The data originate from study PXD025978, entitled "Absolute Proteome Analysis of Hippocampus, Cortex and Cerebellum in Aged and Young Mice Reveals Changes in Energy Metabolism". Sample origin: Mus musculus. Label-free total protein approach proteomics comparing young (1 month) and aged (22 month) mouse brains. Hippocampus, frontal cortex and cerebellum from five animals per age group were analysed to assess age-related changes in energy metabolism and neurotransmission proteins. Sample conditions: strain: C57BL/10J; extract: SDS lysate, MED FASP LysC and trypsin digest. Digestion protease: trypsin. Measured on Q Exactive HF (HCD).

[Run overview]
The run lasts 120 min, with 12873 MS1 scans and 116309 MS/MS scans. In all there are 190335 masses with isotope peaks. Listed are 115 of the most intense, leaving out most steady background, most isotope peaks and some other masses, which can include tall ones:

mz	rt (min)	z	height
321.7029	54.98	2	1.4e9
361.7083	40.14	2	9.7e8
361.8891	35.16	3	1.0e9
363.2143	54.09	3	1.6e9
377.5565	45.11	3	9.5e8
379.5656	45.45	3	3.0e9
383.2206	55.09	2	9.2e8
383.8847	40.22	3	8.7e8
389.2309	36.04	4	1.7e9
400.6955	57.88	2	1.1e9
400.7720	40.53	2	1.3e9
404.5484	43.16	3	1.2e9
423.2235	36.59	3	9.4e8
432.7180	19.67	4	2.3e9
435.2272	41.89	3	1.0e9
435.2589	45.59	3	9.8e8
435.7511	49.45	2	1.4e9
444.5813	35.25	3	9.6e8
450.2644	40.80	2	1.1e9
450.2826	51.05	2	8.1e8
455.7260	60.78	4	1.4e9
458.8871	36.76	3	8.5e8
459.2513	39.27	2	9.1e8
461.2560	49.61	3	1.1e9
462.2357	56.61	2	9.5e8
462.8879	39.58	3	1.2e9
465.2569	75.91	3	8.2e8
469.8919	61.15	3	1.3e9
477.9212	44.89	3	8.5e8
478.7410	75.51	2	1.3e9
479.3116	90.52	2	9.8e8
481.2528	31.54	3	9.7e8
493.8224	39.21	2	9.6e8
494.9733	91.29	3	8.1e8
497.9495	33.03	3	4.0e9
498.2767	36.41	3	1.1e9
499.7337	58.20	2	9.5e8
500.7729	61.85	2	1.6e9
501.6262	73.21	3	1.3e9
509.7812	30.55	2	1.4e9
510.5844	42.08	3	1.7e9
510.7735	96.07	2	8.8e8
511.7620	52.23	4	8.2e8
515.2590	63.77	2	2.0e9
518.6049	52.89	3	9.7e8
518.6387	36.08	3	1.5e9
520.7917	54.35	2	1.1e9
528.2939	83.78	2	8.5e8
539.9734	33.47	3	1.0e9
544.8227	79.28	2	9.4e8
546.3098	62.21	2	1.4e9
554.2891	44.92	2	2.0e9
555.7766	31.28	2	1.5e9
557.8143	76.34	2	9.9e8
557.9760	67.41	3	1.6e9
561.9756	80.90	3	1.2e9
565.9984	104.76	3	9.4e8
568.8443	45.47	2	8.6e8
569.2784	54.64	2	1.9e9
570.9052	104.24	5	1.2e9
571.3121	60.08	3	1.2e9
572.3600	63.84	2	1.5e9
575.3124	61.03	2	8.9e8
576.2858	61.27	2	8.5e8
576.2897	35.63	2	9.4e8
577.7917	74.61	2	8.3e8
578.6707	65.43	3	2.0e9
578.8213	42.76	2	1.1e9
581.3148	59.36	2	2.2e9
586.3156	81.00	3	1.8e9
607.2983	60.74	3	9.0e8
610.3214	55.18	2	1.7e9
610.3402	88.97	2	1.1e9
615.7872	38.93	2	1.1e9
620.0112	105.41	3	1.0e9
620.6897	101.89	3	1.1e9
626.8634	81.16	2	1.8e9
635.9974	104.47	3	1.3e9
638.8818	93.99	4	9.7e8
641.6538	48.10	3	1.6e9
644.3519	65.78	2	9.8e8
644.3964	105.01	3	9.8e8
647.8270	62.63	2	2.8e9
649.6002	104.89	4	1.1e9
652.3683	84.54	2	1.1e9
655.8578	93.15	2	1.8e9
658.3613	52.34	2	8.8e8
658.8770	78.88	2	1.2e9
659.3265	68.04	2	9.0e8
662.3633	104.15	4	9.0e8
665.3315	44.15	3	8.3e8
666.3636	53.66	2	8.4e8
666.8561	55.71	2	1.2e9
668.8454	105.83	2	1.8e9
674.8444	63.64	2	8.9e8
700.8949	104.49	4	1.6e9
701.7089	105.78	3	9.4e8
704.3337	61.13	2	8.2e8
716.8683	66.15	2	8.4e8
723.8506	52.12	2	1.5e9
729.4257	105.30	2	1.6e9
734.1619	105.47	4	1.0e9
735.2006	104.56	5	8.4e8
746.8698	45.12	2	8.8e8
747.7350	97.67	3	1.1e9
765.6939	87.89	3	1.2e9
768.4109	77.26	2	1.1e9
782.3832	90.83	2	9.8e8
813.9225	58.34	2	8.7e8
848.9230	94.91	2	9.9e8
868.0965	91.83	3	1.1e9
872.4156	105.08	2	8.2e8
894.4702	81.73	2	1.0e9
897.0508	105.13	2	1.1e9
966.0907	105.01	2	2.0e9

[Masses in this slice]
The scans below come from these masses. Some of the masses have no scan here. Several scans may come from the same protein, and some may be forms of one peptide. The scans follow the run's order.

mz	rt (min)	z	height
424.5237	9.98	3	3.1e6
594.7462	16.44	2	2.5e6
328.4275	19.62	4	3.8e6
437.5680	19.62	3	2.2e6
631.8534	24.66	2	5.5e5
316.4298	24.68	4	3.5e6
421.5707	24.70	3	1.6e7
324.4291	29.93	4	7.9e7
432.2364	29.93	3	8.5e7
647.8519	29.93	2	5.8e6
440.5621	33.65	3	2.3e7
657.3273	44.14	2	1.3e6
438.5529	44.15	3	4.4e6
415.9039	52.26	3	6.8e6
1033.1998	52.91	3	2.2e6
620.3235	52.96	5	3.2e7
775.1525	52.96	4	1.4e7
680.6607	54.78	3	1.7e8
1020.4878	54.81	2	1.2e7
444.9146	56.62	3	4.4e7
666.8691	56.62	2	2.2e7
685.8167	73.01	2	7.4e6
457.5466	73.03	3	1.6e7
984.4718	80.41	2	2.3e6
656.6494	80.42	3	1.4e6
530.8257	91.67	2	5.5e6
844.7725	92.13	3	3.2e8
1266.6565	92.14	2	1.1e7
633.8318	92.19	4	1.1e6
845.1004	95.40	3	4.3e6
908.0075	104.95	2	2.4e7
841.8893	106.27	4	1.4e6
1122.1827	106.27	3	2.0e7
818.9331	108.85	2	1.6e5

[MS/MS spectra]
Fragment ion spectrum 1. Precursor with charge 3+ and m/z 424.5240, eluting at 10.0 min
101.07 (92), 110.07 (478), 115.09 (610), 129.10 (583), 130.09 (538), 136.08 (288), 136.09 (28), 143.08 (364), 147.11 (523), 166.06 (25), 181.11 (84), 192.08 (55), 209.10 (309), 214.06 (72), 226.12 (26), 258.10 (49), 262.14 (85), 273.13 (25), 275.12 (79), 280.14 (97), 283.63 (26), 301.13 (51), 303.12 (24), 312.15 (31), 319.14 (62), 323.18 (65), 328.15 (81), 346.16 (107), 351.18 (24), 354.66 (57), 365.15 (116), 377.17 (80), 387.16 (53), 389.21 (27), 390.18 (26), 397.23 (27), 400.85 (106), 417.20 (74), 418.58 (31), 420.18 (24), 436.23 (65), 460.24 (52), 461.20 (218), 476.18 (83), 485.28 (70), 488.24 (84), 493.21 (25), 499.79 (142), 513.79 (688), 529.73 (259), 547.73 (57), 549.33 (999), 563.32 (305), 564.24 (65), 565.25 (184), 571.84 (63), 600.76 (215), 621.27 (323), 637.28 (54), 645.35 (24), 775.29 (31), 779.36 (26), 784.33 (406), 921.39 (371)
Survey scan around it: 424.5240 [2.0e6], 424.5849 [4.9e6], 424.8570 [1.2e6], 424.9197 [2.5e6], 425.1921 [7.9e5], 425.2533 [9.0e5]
Best match: AAAHHYGAQCDK
Est. probability: 0.99
Other candidates: none found
Protein: NADH dehydrogenase [ubiquinone] 1 alpha subcomplex subunit 8 (Ndufa8, Q9DCJ5)
Annotation: y1 = 147.11 | y2 = 262.14 | y3 = 365.15 | y4 = 493.21 | y5 = 564.24 | y6 = 621.27 | y7 = 784.33 | y8 = 921.39 | y8^2 = 461.20 | y9^2 = 529.73 | y10^2 = 565.25 | y10^3 = 377.17 | y11^2 = 600.76 | y11^3 = 400.85 | b2 = 143.08 | b4 = 351.18 | b5 = 488.24 | b7^2 = 354.66 | b8 = 779.36 | b8^2 = 390.18 | y1-H2O = 129.10 | y1-NH3 = 130.09 | y4-NH3 = 476.18 | a2 = 115.09 | a4 = 323.18 | a5 = 460.24 | internal-AH-CO = 181.11 | internal-AH = 209.10 | internal-HY-CO = 273.13 | internal-HH = 275.12 | internal-AAH = 280.14 | internal-HY = 301.13 | internal-AHH = 346.16 | internal-AAHH = 417.20 | Q immonium = 101.07 | H immonium = 110.07 | Y immonium = 136.08

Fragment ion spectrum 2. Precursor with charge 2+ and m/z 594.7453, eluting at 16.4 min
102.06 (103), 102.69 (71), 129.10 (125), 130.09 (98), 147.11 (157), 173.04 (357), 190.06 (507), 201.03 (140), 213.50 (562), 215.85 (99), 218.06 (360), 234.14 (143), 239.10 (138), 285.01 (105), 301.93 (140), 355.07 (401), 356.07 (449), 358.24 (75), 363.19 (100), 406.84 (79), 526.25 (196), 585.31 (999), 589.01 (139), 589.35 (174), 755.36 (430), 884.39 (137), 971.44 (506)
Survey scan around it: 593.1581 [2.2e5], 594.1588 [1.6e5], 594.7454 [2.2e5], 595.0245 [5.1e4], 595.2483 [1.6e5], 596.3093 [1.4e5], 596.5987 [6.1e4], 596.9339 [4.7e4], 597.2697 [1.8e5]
Best match: NCSETQYESK
Est. probability: 0.99
Other candidates: none found
Protein: 14-3-3 protein gamma (Ywhag, P61982)
Annotation: y1 = 147.11 | y2 = 234.14 | y3 = 363.19 | y4 = 526.25 | y6 = 755.36 | y7 = 884.39 | y8 = 971.44 | b2 = 218.06 | y1-H2O = 129.10 | y1-NH3 = 130.09 | b2-NH3 = 201.03 | a2 = 190.06 | E immonium = 102.06

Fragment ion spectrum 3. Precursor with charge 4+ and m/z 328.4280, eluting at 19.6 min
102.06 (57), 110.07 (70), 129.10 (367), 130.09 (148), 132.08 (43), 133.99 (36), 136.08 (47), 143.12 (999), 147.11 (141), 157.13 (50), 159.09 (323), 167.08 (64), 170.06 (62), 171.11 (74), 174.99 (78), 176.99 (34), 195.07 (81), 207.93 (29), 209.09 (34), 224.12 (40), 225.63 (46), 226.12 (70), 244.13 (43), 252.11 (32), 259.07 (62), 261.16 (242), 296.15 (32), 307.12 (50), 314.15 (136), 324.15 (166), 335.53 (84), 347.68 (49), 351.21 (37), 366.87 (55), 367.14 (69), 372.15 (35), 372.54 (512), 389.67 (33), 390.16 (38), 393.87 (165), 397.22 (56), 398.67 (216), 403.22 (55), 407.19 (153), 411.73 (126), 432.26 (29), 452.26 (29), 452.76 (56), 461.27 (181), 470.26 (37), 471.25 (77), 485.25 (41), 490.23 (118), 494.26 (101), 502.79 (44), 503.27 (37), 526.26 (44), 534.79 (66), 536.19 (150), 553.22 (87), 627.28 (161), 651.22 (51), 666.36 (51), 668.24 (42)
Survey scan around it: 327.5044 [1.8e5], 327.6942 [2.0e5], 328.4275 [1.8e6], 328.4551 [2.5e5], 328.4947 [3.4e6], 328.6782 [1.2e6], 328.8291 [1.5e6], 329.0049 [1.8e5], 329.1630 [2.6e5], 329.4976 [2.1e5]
Best match: IEM(ox)VRAYREK
Est. probability: 0.90
Other candidates: none found
Protein: 14-3-3 protein gamma (Ywhag, P61982)
Annotation: y1 = 147.11 | y3 = 432.26 | y5 = 666.36 | y6^2 = 411.73 | y7^2 = 461.27 | y8^2 = 534.79 | y1-H2O = 129.10 | y1-NH3 = 130.09 | y6-NH3^2 = 403.22 | y7-H2O^2 = 452.26 | y7-NH3^2 = 452.76 | y8-CH4SO^2 = 502.79 | E immonium = 102.06 | Y immonium = 136.08

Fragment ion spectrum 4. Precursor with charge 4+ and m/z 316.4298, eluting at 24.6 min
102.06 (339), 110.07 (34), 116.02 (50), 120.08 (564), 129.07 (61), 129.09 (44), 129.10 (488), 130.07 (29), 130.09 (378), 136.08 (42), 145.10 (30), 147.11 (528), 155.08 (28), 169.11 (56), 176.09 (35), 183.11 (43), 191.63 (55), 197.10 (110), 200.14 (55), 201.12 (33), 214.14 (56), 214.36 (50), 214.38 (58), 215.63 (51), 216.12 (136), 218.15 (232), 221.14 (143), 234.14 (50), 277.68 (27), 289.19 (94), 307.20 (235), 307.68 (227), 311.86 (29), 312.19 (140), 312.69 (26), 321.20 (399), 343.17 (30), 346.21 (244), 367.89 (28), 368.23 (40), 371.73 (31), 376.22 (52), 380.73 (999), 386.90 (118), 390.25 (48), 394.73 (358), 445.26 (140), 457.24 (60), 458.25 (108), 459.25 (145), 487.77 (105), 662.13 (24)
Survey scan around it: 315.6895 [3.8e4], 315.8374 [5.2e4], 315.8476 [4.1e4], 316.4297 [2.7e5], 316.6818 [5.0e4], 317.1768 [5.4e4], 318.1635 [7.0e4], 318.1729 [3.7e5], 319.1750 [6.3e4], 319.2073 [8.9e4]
Best match: RQRLSFEGAAK
Est. probability: 0.99
Other candidates: none found
Protein: Centromere protein V (Cenpv, Q9CXS4)
Annotation: y1 = 147.11 | y2 = 218.15 | y3 = 289.19 | y3^2 = 145.10 | y4 = 346.21 | b3^2 = 221.14 | b4^2 = 277.68 | b5^2 = 321.20 | b6^2 = 394.73 | b7^2 = 459.25 | b8^2 = 487.77 | y1-H2O = 129.10 | y1-NH3 = 130.09 | y2-H2O = 200.14 | y2-NH3 = 201.12 | y5-H2O = 457.24 | b5-H2O^2 = 312.19 | b5-NH3^2 = 312.69 | internal-GA = 129.07 | E immonium = 102.06 | F immonium = 120.08

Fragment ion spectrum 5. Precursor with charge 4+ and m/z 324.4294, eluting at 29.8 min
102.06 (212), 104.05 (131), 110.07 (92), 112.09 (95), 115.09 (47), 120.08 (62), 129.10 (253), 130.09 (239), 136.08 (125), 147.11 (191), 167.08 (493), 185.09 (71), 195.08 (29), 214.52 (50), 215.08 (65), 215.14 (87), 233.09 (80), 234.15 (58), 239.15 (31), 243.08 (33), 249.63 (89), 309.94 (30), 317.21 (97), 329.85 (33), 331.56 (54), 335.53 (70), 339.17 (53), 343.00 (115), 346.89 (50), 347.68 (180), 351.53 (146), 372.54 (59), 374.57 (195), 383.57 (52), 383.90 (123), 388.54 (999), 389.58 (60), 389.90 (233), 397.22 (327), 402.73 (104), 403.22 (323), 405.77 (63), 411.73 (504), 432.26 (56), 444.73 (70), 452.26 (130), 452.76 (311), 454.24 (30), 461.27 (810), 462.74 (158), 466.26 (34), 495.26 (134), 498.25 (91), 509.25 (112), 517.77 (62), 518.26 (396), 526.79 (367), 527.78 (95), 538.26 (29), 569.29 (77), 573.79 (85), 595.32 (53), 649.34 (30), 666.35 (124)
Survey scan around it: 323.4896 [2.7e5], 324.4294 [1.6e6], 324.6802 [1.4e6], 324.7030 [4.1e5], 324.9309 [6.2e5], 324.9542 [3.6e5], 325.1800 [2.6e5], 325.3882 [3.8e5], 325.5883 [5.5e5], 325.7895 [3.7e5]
Relative to scan 3, this peptide measures about 15.99 Da lighter. The peaks in common include scan 3's y1, y3, y5, y6^2 and y7^2. Shifted by that mass, divided by the ion's charge: scan 3's y8^2 to 526.79.
Best match: IEMVRAYREK
Est. probability: 0.99
Other candidates: none found
Protein: 14-3-3 protein gamma (Ywhag, P61982)
Annotation: y1 = 147.11 | y3 = 432.26 | y4 = 595.32 | y5 = 666.35 | y6^2 = 411.73 | y7^2 = 461.27 | y8^2 = 526.79 | y8^3 = 351.53 | y1-H2O = 129.10 | y1-NH3 = 130.09 | y5-NH3 = 649.34 | y6-H2O^2 = 402.73 | y6-NH3^2 = 403.22 | y7-H2O^2 = 452.26 | y7-NH3^2 = 452.76 | a2 = 215.14 | E immonium = 102.06 | M immonium = 104.05 | R-NH3 immonium = 112.09 | Y immonium = 136.08

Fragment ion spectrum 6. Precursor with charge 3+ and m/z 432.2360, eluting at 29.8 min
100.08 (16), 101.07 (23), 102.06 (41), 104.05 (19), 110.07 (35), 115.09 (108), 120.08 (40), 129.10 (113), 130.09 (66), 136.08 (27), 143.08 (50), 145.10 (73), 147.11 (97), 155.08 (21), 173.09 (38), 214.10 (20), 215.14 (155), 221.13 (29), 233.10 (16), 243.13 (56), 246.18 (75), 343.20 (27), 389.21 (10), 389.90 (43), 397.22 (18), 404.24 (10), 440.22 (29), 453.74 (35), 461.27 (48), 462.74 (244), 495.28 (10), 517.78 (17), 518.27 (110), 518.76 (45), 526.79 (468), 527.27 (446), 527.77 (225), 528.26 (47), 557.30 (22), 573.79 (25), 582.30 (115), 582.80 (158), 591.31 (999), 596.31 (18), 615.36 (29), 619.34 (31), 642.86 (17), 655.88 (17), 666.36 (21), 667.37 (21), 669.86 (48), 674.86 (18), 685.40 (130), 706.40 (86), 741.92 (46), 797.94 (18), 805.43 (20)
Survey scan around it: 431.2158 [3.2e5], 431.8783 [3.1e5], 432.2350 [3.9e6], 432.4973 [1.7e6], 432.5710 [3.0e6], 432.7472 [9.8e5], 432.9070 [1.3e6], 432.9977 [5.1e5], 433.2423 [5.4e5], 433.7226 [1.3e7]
The same neutral mass as scan 5, at another charge and at about the same time. Shared peaks include scan 5's y1, y5, y7^2 and y8^2.
Best match: IEMVRAYREK
Est. probability: 0.98
Other candidates: none found
Protein: 14-3-3 protein gamma (Ywhag, P61982)
Annotation: y1 = 147.11 | y5 = 666.36 | y7^2 = 461.27 | y8^2 = 526.79 | y9^2 = 591.31 | b2 = 243.13 | y1-H2O = 129.10 | y1-NH3 = 130.09 | y6-NH3 = 805.43 | y8-H2O^2 = 517.78 | y8-NH3^2 = 518.27 | y9-H2O^2 = 582.30 | y9-NH3^2 = 582.80 | a2 = 215.14 | E immonium = 102.06 | M immonium = 104.05 | Y immonium = 136.08

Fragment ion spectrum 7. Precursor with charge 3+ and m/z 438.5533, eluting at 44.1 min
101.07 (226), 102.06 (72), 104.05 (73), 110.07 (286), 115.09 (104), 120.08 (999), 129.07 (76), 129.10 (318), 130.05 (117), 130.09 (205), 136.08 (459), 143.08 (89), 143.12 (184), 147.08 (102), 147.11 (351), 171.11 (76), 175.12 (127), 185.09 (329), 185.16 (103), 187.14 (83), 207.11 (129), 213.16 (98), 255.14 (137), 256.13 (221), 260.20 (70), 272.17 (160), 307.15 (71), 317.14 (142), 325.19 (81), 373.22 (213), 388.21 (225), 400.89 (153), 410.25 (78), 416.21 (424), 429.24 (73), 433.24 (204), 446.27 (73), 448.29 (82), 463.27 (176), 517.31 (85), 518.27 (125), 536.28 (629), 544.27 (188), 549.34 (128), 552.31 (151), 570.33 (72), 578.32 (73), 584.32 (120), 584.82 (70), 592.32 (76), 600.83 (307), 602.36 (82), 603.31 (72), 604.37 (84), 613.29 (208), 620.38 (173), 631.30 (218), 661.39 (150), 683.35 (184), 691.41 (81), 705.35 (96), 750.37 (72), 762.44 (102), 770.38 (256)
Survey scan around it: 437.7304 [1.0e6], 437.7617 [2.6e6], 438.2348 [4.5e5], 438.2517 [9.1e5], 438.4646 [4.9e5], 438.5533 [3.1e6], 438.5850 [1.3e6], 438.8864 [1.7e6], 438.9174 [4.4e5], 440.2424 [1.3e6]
Best match: RCGVQSFYTPR
Est. probability: 0.99
Other candidates: none found
Protein: Centromere protein V (Cenpv, Q9CXS4)
Annotation: y1 = 175.12 | y2 = 272.17 | y3 = 373.22 | y4 = 536.28 | y5 = 683.35 | y6 = 770.38 | b3 = 317.14 | b4 = 416.21 | b5 = 544.27 | b6 = 631.30 | y2-NH3 = 255.14 | y4-H2O = 518.27 | b6-H2O = 613.29 | b6-H2O^2 = 307.15 | a4 = 388.21 | Q immonium = 101.07 | F immonium = 120.08 | Y immonium = 136.08

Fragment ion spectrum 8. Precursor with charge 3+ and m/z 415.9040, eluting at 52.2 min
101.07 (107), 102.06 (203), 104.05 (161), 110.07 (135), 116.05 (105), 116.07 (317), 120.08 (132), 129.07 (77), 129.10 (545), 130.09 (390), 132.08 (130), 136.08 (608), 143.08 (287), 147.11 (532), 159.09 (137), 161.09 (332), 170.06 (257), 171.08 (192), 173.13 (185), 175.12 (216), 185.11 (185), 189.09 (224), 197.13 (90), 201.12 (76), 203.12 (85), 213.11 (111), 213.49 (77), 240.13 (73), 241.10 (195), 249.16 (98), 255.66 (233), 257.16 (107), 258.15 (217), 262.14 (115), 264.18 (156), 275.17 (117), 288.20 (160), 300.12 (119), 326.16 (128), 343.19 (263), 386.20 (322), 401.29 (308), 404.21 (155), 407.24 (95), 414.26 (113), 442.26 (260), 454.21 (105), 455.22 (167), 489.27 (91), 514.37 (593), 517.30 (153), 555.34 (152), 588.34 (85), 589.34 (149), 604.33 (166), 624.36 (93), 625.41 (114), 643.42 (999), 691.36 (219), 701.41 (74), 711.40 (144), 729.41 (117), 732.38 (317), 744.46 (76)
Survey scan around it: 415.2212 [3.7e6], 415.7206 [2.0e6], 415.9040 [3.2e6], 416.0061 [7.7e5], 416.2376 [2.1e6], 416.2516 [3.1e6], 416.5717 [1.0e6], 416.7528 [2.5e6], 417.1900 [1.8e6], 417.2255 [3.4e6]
Best match: WRVISSIEQK
Est. probability: 0.90
Other candidates: WRVLSSIEQK [0.05]
The sequence fits with Ile and with Leu.
Protein: 14-3-3 protein gamma (Ywhag, P61982) (or a close relative)
Annotation (best match): y1 = 147.11 | y2 = 275.17 | y3 = 404.21 | y4 = 517.30 | y5 = 604.33 | y6 = 691.36 | b2 = 343.19 | b3 = 442.26 | b4 = 555.34 | b6 = 729.41 | y1-H2O = 129.10 | y1-NH3 = 130.09 | y2-H2O = 257.16 | y2-NH3 = 258.15 | y3-H2O = 386.20 | b2-NH3 = 326.16 | b5-H2O = 624.36 | b6-H2O = 711.40 | a3 = 414.26 | Q immonium = 101.07 | E immonium = 102.06 | W immonium = 159.09

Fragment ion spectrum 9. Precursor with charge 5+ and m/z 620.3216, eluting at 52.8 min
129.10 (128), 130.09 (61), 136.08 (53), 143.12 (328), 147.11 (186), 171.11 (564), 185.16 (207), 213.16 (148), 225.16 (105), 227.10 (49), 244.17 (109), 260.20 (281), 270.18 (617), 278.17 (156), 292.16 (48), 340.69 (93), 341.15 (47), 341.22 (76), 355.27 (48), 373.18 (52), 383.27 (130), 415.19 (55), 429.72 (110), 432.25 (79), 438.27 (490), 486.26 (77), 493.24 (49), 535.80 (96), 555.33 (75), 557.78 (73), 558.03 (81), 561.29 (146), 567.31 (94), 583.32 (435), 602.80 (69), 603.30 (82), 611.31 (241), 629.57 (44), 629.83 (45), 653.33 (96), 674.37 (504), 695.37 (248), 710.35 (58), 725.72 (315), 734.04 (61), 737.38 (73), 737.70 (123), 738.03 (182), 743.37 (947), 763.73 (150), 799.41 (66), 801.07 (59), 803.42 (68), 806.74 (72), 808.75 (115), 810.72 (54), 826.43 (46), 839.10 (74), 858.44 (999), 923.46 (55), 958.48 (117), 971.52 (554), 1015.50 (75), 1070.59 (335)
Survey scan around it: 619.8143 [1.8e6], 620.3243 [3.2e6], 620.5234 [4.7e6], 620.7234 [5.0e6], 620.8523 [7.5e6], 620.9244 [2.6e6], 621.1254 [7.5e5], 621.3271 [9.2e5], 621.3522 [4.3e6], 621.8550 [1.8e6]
Best match: TDRPLPENPYHSRARPEPNPVIEGDLK
Est. probability: 0.90
Other candidates: none found
Protein: NADH dehydrogenase [ubiquinone] 1 alpha subcomplex subunit 8 (Ndufa8, Q9DCJ5)
Annotation: y1 = 147.11 | y2 = 260.20 | y4 = 432.25 | y5 = 561.29 | y6 = 674.37 | y19^3 = 725.72 | y20^3 = 763.73 | y21^3 = 806.74 | y22^3 = 839.10 | b3 = 373.18 | b5 = 583.32 | b5^2 = 292.16 | b6^2 = 340.69 | b8 = 923.46 | b19^3 = 743.37 | b21^3 = 808.75 | y1-H2O = 129.10 | y1-NH3 = 130.09 | a5 = 555.33 | internal-PEN = 341.15 | internal-IEGD = 415.19 | internal-PVIEGD = 611.31 | Y immonium = 136.08

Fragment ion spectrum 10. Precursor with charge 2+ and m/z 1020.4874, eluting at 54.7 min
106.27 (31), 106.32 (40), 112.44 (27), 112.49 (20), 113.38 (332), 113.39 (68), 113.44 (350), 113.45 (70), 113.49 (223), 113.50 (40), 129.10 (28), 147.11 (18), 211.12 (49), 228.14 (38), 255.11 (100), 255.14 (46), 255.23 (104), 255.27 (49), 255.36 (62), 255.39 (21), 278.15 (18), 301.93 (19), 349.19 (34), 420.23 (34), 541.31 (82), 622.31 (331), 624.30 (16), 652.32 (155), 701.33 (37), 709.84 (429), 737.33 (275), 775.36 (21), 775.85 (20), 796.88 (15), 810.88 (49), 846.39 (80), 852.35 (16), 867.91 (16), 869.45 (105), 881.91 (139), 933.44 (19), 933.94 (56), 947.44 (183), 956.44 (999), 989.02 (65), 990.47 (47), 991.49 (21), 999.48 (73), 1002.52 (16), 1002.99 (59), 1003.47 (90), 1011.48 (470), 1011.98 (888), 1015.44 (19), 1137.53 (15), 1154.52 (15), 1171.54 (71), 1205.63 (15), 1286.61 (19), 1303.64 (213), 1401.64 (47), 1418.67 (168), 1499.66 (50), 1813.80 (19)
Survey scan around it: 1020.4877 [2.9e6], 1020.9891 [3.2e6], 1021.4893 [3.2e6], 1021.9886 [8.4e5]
Best match: ARLAEQAERYDDMAAAMK
Est. probability: 0.99
Other candidates: none found
Protein: 14-3-3 protein gamma (Ywhag, P61982)
Annotation: y1 = 147.11 | y2 = 278.15 | y3 = 349.19 | y4 = 420.23 | y6 = 622.31 | y7 = 737.33 | y8 = 852.35 | y10 = 1171.54 | y13 = 1499.66 | b2 = 228.14 | b5 = 541.31 | b8 = 869.45 | b11 = 1303.64 | b11^2 = 652.32 | b12 = 1418.67 | b12^2 = 709.84 | b13^2 = 775.36 | b14^2 = 810.88 | b15^2 = 846.39 | b16^2 = 881.91 | b17^2 = 947.44 | y1-H2O = 129.10 | b2-NH3 = 211.12 | b11-NH3 = 1286.61 | b12-NH3 = 1401.64 | b12-NH3^2 = 701.33 | precursor-H2O^2 = 1011.48 | precursor-NH3^2 = 1011.98

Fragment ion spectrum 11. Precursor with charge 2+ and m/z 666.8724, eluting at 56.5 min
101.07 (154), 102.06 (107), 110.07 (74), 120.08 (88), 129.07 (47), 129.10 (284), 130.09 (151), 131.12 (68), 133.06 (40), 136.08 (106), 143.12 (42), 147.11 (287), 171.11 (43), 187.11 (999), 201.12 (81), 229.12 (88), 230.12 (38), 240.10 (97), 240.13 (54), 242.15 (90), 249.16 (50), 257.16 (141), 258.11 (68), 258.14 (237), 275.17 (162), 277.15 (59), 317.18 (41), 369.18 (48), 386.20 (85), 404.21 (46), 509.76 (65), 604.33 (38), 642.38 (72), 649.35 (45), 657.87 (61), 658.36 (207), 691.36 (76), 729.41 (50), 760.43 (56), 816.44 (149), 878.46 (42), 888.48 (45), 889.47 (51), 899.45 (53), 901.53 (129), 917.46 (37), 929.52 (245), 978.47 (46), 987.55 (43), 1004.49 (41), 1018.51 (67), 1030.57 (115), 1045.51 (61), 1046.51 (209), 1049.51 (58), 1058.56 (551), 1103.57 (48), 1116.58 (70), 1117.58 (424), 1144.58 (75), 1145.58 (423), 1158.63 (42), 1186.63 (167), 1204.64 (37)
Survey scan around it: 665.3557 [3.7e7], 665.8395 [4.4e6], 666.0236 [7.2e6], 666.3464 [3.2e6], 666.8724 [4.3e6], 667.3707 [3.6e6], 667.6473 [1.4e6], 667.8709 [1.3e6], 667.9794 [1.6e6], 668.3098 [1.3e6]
Relative to scan 8, this peptide measures about 87.04 Da heavier. The peaks in common include scan 8's y1, y2, y3, y5 and y6. Moved by the same mass: scan 8's b4 to 642.38 (b5 here), b6 to 816.44 (b7 here).
Best match: SWRVISSIEQK
Est. probability: 0.90
Other candidates: none found
Protein: 14-3-3 protein gamma (Ywhag, P61982) (or a close relative)
Annotation: y1 = 147.11 | y2 = 275.17 | y3 = 404.21 | y5 = 604.33 | y6 = 691.36 | b5 = 642.38 | b6 = 729.41 | b7 = 816.44 | b8 = 929.52 | b9 = 1058.56 | b10 = 1186.63 | y1-H2O = 129.10 | y1-NH3 = 130.09 | y2-H2O = 257.16 | y2-NH3 = 258.14 | y3-H2O = 386.20 | a8 = 901.53 | a9 = 1030.57 | a10 = 1158.63 | precursor-H2O^2 = 657.87 | precursor-NH3^2 = 658.36 | Q immonium = 101.07 | E immonium = 102.06

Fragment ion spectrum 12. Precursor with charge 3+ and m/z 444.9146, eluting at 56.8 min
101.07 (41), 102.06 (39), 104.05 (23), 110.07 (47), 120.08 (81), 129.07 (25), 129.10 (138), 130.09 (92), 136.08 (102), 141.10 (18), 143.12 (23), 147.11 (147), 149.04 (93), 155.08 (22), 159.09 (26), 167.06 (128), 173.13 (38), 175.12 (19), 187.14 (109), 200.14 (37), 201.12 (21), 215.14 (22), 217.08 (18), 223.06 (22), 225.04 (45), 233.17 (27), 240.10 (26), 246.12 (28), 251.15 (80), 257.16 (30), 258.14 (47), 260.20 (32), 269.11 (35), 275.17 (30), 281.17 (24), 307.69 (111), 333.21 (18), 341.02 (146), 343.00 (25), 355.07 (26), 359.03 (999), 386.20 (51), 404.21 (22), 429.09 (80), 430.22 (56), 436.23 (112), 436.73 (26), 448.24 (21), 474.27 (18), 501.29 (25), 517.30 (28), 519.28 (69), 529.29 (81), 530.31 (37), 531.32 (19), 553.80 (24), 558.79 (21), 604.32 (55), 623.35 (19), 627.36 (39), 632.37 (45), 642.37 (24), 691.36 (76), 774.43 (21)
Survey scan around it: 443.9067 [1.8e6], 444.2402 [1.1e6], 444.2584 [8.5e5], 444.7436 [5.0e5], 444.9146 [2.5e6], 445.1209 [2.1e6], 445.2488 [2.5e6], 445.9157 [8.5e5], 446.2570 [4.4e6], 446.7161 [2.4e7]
The same neutral mass as scan 11, in a different charge state and at about the same time. The peaks in common include scan 11's b5, y1, y2, y3, y5 and y6.
Best match: SWRVISSIEQK
Est. probability: 0.99
Other candidates: none found
Protein: 14-3-3 protein gamma (Ywhag, P61982) (or a close relative)
Annotation: y1 = 147.11 | y2 = 275.17 | y3 = 404.21 | y4 = 517.30 | y5 = 604.32 | y6 = 691.36 | y9^2 = 530.31 | y10^2 = 623.35 | b3 = 430.22 | b4 = 529.29 | b5 = 642.37 | y1-H2O = 129.10 | y1-NH3 = 130.09 | y2-H2O = 257.16 | y2-NH3 = 258.14 | y3-H2O = 386.20 | a2 = 246.12 | a4 = 501.29 | Q immonium = 101.07 | E immonium = 102.06 | W immonium = 159.09

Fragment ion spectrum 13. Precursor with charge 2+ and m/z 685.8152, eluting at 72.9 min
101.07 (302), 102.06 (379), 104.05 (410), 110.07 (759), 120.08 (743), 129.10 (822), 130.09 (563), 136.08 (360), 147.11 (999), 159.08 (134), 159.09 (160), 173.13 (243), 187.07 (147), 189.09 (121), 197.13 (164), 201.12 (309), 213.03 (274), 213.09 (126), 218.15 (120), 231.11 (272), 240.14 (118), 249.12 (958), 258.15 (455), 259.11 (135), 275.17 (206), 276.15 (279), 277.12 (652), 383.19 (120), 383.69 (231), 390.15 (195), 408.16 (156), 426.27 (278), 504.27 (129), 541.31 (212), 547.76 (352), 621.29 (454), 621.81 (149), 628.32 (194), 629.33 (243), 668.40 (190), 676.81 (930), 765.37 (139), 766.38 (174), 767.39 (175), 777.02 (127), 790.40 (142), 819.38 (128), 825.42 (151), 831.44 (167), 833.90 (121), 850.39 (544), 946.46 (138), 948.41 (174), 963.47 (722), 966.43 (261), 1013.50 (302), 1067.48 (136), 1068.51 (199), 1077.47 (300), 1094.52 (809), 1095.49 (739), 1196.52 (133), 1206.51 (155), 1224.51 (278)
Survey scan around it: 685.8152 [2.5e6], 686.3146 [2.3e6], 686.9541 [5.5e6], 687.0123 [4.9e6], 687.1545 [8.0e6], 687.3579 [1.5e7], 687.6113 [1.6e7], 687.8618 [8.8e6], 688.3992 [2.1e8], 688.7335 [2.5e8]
Best match: EFMLCRWEEK
Est. probability: 0.99
Other candidates: none found
Protein: NADH dehydrogenase [ubiquinone] 1 alpha subcomplex subunit 8 (Ndufa8, Q9DCJ5)
Annotation: y1 = 147.11 | y2 = 276.15 | y6 = 850.39 | y7 = 963.47 | y8 = 1094.52 | y8^2 = 547.76 | y9^2 = 621.29 | b2 = 277.12 | b3 = 408.16 | b7 = 966.43 | b9 = 1224.51 | y1-H2O = 129.10 | y1-NH3 = 130.09 | y2-H2O = 258.15 | b2-H2O = 259.11 | b3-H2O = 390.15 | b7-H2O = 948.41 | b8-H2O = 1077.47 | b9-H2O = 1206.51 | a1 = 102.06 | a2 = 249.12 | a9 = 1196.52 | precursor-H2O^2 = 676.81 | M immonium = 104.05 | F immonium = 120.08 | W immonium = 159.09

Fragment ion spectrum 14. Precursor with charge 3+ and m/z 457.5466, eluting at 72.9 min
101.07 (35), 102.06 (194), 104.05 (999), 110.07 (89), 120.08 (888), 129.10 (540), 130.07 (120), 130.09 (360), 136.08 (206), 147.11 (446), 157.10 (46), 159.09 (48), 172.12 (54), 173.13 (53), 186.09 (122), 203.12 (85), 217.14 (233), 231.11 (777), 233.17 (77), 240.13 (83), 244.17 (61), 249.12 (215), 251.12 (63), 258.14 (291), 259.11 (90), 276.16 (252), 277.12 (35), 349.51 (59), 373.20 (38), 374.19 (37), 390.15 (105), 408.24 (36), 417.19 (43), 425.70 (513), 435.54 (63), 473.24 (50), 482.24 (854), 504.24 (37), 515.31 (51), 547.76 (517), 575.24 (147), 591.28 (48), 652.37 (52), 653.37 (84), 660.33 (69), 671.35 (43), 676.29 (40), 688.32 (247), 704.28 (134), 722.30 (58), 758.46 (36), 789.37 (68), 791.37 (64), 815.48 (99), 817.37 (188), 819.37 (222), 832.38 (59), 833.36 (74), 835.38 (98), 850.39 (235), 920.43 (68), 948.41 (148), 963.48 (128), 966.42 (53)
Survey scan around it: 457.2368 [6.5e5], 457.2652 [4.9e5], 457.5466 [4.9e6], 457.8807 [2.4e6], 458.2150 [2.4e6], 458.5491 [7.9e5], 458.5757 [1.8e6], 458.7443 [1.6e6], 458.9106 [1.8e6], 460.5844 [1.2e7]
The same neutral mass as scan 13, at another charge and at about the same time. Shared peaks include that scan's b2, b7, y1, y2, y6, y7 and y8^2.
Best match: EFMLCRWEEK
Est. probability: 0.99
Other candidates: none found
Protein: NADH dehydrogenase [ubiquinone] 1 alpha subcomplex subunit 8 (Ndufa8, Q9DCJ5)
Annotation: y1 = 147.11 | y2 = 276.16 | y4 = 591.28 | y5^2 = 374.19 | y6 = 850.39 | y6^2 = 425.70 | y7 = 963.48 | y7^2 = 482.24 | y8^2 = 547.76 | b2 = 277.12 | b7 = 966.42 | y1-H2O = 129.10 | y1-NH3 = 130.09 | y2-H2O = 258.14 | y6-H2O = 832.38 | y6-NH3 = 833.36 | y6-NH3^2 = 417.19 | y7-H2O^2 = 473.24 | b2-H2O = 259.11 | b3-H2O = 390.15 | b7-H2O = 948.41 | a1 = 102.06 | a2 = 249.12 | internal-LCR = 373.20 | internal-MLCR = 504.24 | internal-CRWE = 575.24 | M immonium = 104.05 | F immonium = 120.08 | W immonium = 159.09

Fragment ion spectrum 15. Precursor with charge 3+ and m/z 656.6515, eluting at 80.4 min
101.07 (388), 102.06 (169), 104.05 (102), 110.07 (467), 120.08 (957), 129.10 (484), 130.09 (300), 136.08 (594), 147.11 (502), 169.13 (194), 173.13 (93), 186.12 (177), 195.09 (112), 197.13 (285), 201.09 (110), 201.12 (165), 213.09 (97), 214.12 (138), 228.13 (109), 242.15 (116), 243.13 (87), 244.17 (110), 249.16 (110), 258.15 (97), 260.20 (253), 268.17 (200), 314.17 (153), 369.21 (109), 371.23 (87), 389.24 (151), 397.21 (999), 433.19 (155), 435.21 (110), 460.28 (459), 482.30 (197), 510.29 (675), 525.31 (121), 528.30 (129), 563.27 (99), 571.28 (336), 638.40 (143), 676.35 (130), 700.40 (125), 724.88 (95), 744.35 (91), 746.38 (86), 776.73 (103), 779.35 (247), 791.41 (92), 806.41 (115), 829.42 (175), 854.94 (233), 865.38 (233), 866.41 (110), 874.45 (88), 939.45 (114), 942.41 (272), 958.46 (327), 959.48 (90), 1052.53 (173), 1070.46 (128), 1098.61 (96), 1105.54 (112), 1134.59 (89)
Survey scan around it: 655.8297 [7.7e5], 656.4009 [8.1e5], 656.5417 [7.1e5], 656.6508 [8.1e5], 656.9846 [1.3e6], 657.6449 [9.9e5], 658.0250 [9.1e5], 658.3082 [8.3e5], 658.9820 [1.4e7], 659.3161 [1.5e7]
Best match: VSQAAAELQQYCIQNACK
Est. probability: 0.90
Other candidates: none found
Protein: Guanine nucleotide-binding protein G(I)/G(S)/G(O) subunit gamma-10 (Gng10, Q9CXP8)
Annotation: y1 = 147.11 | y4 = 435.21 | y5 = 563.27 | y6 = 676.35 | y7 = 779.35 | y8 = 942.41 | y9 = 1070.46 | y1-H2O = 129.10 | y1-NH3 = 130.09 | Q immonium = 101.07 | E immonium = 102.06 | Y immonium = 136.08

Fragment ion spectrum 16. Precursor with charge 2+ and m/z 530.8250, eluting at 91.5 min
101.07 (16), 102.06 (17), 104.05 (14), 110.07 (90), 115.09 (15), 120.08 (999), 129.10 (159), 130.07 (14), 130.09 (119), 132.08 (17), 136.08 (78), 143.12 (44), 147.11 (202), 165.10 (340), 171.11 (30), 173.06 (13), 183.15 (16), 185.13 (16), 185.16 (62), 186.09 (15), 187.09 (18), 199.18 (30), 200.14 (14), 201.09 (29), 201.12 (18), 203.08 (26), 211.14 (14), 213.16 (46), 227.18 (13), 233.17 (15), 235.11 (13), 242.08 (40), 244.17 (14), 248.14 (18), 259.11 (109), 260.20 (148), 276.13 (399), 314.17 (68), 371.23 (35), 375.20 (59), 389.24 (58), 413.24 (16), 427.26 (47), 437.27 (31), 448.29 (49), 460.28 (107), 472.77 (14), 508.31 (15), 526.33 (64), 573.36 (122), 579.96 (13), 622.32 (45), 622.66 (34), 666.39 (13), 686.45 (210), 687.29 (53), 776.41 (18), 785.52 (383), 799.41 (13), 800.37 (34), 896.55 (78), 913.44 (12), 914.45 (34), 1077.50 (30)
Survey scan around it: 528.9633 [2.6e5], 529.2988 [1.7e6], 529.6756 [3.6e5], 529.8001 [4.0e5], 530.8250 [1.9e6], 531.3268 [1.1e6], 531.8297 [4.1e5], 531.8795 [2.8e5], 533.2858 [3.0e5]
Best match: FQVLLAELK
Est. probability: 0.99
Other candidates: none found
Protein: COMM domain-containing protein 4 (Commd4, Q9CQ02)
Annotation: y1 = 147.11 | y2 = 260.20 | y3 = 389.24 | y4 = 460.28 | y5 = 573.36 | y6 = 686.45 | y7 = 785.52 | b2 = 276.13 | b3 = 375.20 | y1-H2O = 129.10 | y1-NH3 = 130.09 | y3-H2O = 371.23 | y8-NH3 = 896.55 | y8-H2O^2 = 448.29 | b2-NH3 = 259.11 | a2 = 248.14 | internal-LA = 185.13 | internal-VL-CO = 185.16 | internal-LL-CO = 199.18 | internal-AE = 201.09 | internal-VL = 213.16 | internal-LL = 227.18 | internal-LAE = 314.17 | internal-LLAE = 427.26 | Q immonium = 101.07 | E immonium = 102.06 | F immonium = 120.08

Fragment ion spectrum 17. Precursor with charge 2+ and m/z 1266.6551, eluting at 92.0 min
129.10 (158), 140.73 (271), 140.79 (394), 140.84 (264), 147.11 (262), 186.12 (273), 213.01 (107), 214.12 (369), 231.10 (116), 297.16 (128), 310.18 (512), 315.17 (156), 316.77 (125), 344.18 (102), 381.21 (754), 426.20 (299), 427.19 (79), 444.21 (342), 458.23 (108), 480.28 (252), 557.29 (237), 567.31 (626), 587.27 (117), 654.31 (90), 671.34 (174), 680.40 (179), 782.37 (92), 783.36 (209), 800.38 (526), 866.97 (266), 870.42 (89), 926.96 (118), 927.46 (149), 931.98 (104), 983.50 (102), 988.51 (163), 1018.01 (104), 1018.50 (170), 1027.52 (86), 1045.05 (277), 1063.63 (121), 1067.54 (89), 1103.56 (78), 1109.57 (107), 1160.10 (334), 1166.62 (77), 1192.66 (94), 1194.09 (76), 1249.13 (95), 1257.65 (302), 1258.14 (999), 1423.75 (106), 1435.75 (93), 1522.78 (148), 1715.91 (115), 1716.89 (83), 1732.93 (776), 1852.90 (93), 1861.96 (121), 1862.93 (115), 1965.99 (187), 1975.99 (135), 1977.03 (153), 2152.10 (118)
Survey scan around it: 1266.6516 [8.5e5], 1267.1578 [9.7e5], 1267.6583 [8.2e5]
Best match: NVTELNEPLSNEERNLLSVAYK
Est. probability: 0.99
Other candidates: none found
Protein: 14-3-3 protein gamma (Ywhag, P61982)
Annotation: y1 = 147.11 | y2 = 310.18 | y3 = 381.21 | y4 = 480.28 | y5 = 567.31 | y6 = 680.40 | y9 = 1063.63 | y10 = 1192.66 | y12 = 1435.75 | y13 = 1522.78 | y15 = 1732.93 | y15^2 = 866.97 | y16 = 1861.96 | y17 = 1975.99 | y17^2 = 988.51 | y18^2 = 1045.05 | y19^2 = 1109.57 | y20^2 = 1160.10 | b2 = 214.12 | b3 = 315.17 | b4 = 444.21 | b5 = 557.29 | b6 = 671.34 | b7 = 800.38 | b15^2 = 870.42 | b16 = 1852.90 | b16^2 = 926.96 | b17 = 1965.99 | b17^2 = 983.50 | b19 = 2152.10 | y1-H2O = 129.10 | y15-NH3 = 1715.91 | b3-H2O = 297.16 | b4-H2O = 426.20 | b6-NH3 = 654.31 | b7-H2O = 782.37 | b7-NH3 = 783.36 | b18-H2O^2 = 1018.01 | b18-NH3^2 = 1018.50 | b19-H2O^2 = 1067.54 | b20-NH3^2 = 1103.56 | a2 = 186.12 | precursor-H2O^2 = 1257.65 | precursor-NH3^2 = 1258.14 | internal-TE = 231.10 | internal-TEL = 344.18 | internal-TELN = 458.23 | b16^2 13C = 927.46

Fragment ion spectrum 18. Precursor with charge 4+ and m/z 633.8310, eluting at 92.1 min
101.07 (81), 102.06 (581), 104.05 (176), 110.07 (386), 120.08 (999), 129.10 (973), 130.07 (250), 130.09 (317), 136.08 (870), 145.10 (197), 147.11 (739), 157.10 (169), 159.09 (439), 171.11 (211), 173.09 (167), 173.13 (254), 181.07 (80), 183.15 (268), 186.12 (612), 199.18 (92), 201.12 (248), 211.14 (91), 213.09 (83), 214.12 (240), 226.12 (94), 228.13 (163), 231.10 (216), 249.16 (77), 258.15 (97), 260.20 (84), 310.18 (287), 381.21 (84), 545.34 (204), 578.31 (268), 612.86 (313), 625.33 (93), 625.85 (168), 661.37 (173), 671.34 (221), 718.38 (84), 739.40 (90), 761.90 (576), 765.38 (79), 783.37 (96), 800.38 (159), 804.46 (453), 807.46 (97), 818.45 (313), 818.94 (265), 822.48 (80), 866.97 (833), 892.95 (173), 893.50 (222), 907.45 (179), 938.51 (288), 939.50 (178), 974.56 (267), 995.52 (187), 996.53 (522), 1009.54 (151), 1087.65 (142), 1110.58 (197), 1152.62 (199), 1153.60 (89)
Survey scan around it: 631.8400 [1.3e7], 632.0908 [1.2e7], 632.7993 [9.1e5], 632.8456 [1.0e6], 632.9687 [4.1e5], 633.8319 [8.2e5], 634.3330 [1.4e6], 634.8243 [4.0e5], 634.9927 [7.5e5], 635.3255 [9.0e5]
The same neutral mass as scan 17, in a different charge state and at about the same time. The peaks in common include that scan's b2, b6, b7, y1, y2, y3 and y15^2.
Best match: NVTELNEPLSNEERNLLSVAYK
Est. probability: 0.90
Other candidates: none found
Protein: 14-3-3 protein gamma (Ywhag, P61982)
Annotation: y1 = 147.11 | y2 = 310.18 | y3 = 381.21 | y11^2 = 661.37 | y12^2 = 718.38 | y13^2 = 761.90 | y14^2 = 818.45 | y15^2 = 866.97 | y15^3 = 578.31 | b2 = 214.12 | b6 = 671.34 | b7 = 800.38 | y1-H2O = 129.10 | y1-NH3 = 130.09 | a2 = 186.12 | internal-SVA = 258.15 | E immonium = 102.06 | Y immonium = 136.08

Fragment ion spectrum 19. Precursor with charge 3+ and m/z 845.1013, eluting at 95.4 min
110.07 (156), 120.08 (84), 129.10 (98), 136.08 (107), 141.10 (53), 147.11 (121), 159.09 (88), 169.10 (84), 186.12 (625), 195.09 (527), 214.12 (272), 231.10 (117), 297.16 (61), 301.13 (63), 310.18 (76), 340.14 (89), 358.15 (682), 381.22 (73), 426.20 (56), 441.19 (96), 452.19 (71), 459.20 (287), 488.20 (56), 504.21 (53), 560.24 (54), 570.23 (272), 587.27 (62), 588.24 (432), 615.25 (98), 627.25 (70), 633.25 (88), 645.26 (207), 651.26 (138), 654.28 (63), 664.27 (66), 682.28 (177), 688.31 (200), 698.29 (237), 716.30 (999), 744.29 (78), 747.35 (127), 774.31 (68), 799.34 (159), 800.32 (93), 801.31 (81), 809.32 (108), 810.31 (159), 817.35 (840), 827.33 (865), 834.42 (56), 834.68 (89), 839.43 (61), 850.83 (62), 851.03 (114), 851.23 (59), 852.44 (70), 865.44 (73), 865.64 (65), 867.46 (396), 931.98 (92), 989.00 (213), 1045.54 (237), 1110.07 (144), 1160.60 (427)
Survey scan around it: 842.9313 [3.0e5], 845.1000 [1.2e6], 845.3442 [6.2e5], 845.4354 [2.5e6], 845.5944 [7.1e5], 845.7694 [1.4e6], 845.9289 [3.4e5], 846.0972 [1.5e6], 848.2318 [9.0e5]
Best match: NVTELNEPLSNEERN(deam)LLSVAYK
Est. probability: 0.50
Other candidates: NVTELNEPLSN(deam)EERNLLSVAYK [0.30]; none of these [0.20]
These differ only in where the modification sits.
Protein: 14-3-3 protein gamma (Ywhag, P61982), if the peptide is right
Annotation (best match): y1 = 147.11 | y2 = 310.18 | y3 = 381.22 | y15^2 = 867.46 | y16^2 = 931.98 | y17^2 = 989.00 | y18^2 = 1045.54 | y19^2 = 1110.07 | y20^2 = 1160.60 | b2 = 214.12 | y1-H2O = 129.10 | b3-H2O = 297.16 | b4-H2O = 426.20 | a2 = 186.12 | precursor-NH3^3 = 839.43 | Y immonium = 136.08

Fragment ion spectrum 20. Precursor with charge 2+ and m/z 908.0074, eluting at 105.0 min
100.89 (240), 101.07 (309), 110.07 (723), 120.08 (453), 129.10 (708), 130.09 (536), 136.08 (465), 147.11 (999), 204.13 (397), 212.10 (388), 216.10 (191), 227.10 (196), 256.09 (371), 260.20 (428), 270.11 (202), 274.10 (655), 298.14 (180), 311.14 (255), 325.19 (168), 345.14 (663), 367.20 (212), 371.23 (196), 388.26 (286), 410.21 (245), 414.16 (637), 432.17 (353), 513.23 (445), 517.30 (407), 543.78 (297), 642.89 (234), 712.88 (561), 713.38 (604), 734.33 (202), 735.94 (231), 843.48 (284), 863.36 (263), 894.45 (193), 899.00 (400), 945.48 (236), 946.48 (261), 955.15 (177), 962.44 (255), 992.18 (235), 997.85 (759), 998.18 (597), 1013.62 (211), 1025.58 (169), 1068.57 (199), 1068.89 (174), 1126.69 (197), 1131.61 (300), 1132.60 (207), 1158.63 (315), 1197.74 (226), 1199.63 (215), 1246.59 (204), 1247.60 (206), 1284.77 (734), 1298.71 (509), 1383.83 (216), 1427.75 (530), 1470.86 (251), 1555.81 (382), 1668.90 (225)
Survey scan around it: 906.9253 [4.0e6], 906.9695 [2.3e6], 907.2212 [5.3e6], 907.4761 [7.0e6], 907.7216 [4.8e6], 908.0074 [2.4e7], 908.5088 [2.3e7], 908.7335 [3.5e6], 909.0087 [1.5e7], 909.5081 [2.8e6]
Best match: (ac)-SSGASVSALQRLVEQLK
Est. probability: 0.99
Other candidates: none found
Protein: Guanine nucleotide-binding protein G(I)/G(S)/G(O) subunit gamma-10 (Gng10, Q9CXP8)
Annotation: y1 = 147.11 | y2 = 260.20 | y3 = 388.26 | y4 = 517.30 | y9 = 1126.69 | y10 = 1197.74 | y11 = 1284.77 | y11^2 = 642.89 | y12 = 1383.83 | y13 = 1470.86 | y13^2 = 735.94 | y16^2 = 843.48 | b3 = 274.10 | b4 = 345.14 | b5 = 432.17 | b11^2 = 543.78 | b12 = 1199.63 | b13 = 1298.71 | b14 = 1427.75 | b15 = 1555.81 | b16 = 1668.90 | y1-H2O = 129.10 | y1-NH3 = 130.09 | y3-NH3 = 371.23 | b3-H2O = 256.09 | b5-H2O = 414.16 | b6-H2O = 513.23 | precursor-H2O^2 = 899.00 | internal-SGA = 216.10 | Q immonium = 101.07

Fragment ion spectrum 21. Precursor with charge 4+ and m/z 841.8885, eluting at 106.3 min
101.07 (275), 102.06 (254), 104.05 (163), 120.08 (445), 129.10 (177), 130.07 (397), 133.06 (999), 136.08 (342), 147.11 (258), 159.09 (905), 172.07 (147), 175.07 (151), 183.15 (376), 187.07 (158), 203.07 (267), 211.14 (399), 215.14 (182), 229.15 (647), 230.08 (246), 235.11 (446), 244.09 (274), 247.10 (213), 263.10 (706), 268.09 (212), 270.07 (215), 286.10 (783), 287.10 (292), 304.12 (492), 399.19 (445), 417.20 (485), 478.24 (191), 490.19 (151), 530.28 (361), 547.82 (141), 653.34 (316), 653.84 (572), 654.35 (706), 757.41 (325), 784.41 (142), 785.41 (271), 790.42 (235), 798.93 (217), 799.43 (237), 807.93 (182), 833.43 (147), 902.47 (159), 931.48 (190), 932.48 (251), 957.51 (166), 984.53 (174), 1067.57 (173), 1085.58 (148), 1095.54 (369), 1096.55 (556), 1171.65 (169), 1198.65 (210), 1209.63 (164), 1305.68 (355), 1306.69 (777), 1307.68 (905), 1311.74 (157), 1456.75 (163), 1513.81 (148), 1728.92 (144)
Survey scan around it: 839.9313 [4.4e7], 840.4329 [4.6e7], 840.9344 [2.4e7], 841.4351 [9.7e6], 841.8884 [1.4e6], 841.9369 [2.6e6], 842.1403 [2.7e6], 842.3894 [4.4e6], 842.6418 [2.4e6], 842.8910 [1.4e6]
Best match: DSTLIMQLLRDNLTLWTSDQQDDDGGEGNN
Est. probability: 0.90
Other candidates: none found
Protein: 14-3-3 protein gamma (Ywhag, P61982)
Annotation: y1 = 133.06 | y2 = 247.10 | y5 = 490.19 | b2 = 203.07 | b3 = 304.12 | b4 = 417.20 | b5 = 530.28 | b8 = 902.47 | b10 = 1171.65 | b13 = 1513.81 | b13^2 = 757.41 | b14^2 = 807.93 | b16^2 = 957.51 | y2-NH3 = 230.08 | y3-NH3 = 287.10 | b3-H2O = 286.10 | b4-H2O = 399.19 | b14-H2O^2 = 798.93 | b14-NH3^2 = 799.43 | a2 = 175.07 | internal-GGE = 244.09 | Q immonium = 101.07 | E immonium = 102.06 | M immonium = 104.05 | W immonium = 159.09

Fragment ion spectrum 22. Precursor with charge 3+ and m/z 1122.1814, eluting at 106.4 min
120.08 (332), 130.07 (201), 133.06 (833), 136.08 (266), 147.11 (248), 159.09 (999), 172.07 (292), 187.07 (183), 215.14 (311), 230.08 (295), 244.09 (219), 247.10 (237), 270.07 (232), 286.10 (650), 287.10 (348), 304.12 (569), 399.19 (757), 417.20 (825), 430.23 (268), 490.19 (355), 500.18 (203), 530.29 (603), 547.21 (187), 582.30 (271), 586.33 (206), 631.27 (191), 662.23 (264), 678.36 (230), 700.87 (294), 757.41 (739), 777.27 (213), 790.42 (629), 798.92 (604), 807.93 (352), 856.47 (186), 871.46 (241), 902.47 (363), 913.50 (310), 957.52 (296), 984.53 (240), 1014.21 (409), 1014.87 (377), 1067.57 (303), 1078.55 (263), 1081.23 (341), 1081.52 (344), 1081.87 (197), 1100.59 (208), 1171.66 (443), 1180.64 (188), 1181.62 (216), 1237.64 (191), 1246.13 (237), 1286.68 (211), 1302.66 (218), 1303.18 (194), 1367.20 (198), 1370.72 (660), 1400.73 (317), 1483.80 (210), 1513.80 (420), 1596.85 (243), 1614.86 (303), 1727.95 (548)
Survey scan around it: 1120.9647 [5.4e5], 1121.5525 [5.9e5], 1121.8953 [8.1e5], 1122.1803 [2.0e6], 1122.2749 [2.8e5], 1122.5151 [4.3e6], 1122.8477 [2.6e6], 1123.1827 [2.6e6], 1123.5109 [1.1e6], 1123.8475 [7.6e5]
The same neutral mass as scan 21, at another charge and at about the same time. Shared peaks include that scan's b10, b13, b13^2, b14^2, b16^2, y1, y2 and y5.
Best match: DSTLIMQLLRDNLTLWTSDQQDDDGGEGNN
Est. probability: 0.99
Other candidates: none found
Protein: 14-3-3 protein gamma (Ywhag, P61982)
Annotation: y1 = 133.06 | y2 = 247.10 | y3 = 304.12 | y5 = 490.19 | y6 = 547.21 | y7 = 662.23 | y8 = 777.27 | b4 = 417.20 | b5 = 530.29 | b8 = 902.47 | b10 = 1171.66 | b10^2 = 586.33 | b11 = 1286.68 | b12 = 1400.73 | b12^2 = 700.87 | b13 = 1513.80 | b13^2 = 757.41 | b14 = 1614.86 | b14^2 = 807.93 | b15 = 1727.95 | b16^2 = 957.52 | y2-NH3 = 230.08 | y3-NH3 = 287.10 | b3-H2O = 286.10 | b4-H2O = 399.19 | b14-H2O = 1596.85 | b14-H2O^2 = 798.92 | internal-GN = 172.07 | internal-GE = 187.07 | internal-TL = 215.14 | internal-DQ = 244.09 | W immonium = 159.09

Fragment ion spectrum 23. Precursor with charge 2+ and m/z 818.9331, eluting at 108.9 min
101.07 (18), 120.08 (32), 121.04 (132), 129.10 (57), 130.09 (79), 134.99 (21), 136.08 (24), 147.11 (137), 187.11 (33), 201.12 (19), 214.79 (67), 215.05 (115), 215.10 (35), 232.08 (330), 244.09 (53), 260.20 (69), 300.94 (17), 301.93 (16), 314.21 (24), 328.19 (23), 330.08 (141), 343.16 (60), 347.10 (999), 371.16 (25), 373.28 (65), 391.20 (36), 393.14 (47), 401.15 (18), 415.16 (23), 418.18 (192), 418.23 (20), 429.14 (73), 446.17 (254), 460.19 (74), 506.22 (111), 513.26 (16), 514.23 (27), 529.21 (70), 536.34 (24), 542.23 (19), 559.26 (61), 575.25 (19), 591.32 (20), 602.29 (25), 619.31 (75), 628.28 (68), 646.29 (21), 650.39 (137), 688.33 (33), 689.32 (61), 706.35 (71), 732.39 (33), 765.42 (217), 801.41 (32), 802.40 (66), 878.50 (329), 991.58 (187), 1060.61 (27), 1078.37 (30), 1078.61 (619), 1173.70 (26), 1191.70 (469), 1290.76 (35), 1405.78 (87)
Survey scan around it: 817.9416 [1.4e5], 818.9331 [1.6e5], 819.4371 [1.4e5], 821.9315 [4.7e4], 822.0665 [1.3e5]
Best match: CQDVLSLLDNYLIK
Est. probability: 0.99
Other candidates: none found
Protein: 14-3-3 protein gamma (Ywhag, P61982)
Annotation: y1 = 147.11 | y2 = 260.20 | y3 = 373.28 | y4 = 536.34 | y5 = 650.39 | y6 = 765.42 | y7 = 878.50 | y8 = 991.58 | y9 = 1078.61 | y10 = 1191.70 | y11 = 1290.76 | y12 = 1405.78 | b2 = 232.08 | b3 = 347.10 | b4 = 446.17 | b5 = 559.26 | b6 = 646.29 | y1-H2O = 129.10 | y1-NH3 = 130.09 | y9-H2O = 1060.61 | y10-H2O = 1173.70 | b2-NH3 = 215.05 | b3-NH3 = 330.08 | b4-NH3 = 429.14 | b5-NH3 = 542.23 | b6-H2O = 628.28 | a4 = 418.18 | internal-DV-CO = 187.11 | internal-LS = 201.12 | internal-DV = 215.10 | internal-QD = 244.09 | internal-DVL = 328.19 | internal-QDV = 343.16 | internal-NYL = 391.20 | internal-LDNY = 506.22 | Q immonium = 101.07 | Y immonium = 136.08

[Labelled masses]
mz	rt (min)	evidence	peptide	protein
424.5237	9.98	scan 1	AAAHHYGAQCDK	Ndufa8
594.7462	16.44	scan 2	NCSETQYESK	Ywhag
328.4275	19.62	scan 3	IEM(ox)VRAYREK	Ywhag
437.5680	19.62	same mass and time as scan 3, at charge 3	IEM(ox)VRAYREK	Ywhag
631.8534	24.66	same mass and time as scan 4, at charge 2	RQRLSFEGAAK	Cenpv
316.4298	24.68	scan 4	RQRLSFEGAAK	Cenpv
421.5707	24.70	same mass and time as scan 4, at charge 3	RQRLSFEGAAK	Cenpv
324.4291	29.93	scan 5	IEMVRAYREK	Ywhag
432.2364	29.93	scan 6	IEMVRAYREK	Ywhag
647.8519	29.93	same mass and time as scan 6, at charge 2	IEMVRAYREK	Ywhag
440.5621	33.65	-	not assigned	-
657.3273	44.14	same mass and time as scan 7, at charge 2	RCGVQSFYTPR	Cenpv
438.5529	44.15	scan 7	RCGVQSFYTPR	Cenpv
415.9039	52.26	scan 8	WRVISSIEQK	Ywhag (or a close relative)
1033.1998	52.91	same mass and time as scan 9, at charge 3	TDRPLPENPYHSRARPEPNPVIEGDLK	Ndufa8
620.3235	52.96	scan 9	TDRPLPENPYHSRARPEPNPVIEGDLK	Ndufa8
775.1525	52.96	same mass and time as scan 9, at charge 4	TDRPLPENPYHSRARPEPNPVIEGDLK	Ndufa8
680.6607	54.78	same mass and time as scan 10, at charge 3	ARLAEQAERYDDMAAAMK	Ywhag
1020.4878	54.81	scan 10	ARLAEQAERYDDMAAAMK	Ywhag
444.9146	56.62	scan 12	SWRVISSIEQK	Ywhag (or a close relative)
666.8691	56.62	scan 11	SWRVISSIEQK	Ywhag (or a close relative)
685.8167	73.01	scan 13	EFMLCRWEEK	Ndufa8
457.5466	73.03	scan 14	EFMLCRWEEK	Ndufa8
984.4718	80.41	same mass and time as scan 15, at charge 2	VSQAAAELQQYCIQNACK	Gng10
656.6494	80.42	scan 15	VSQAAAELQQYCIQNACK	Gng10
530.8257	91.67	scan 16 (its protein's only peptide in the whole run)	FQVLLAELK	Commd4 (rests on one peptide)
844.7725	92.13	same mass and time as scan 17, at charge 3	NVTELNEPLSNEERNLLSVAYK	Ywhag
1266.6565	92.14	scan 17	NVTELNEPLSNEERNLLSVAYK	Ywhag
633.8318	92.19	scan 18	NVTELNEPLSNEERNLLSVAYK	Ywhag
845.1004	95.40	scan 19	NVTELNEPLSNEERN(deam)LLSVAYK (only a guess)	Ywhag, if the peptide is right
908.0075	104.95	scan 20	(ac)-SSGASVSALQRLVEQLK	Gng10
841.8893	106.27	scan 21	DSTLIMQLLRDNLTLWTSDQQDDDGGEGNN	Ywhag
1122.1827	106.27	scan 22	DSTLIMQLLRDNLTLWTSDQQDDDGGEGNN	Ywhag
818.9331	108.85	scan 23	CQDVLSLLDNYLIK	Ywhag

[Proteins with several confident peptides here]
- Scans 1, 9, 13 and 14: 3 peptides of NADH dehydrogenase [ubiquinone] 1 alpha subcomplex subunit 8 (Ndufa8, Q9DCJ5). These scans cover residues 27-38, 42-51 and 133-159 of its 172 residues.
- Scans 2, 3, 5, 6, 8, 10, 11, 12, 17, 18, 21, 22 and 23: 8 peptides of 14-3-3 protein gamma (Ywhag, P61982). These scans cover residues 11-50, 59-69, 79-88, 97-120 and 218-247 of its 247 residues. 2 of the peptides could also come from a close relative. Scan 19 may belong here too.
- Scans 4 and 7: 2 peptides of Centromere protein V (Cenpv, Q9CXS4). These scans cover residues 101-111 and 195-205 of its 252 residues.
- Scans 15 and 20: 2 peptides of Guanine nucleotide-binding protein G(I)/G(S)/G(O) subunit gamma-10 (Gng10, Q9CXP8). These scans cover residues 2-18 and 28-45 of its 68 residues.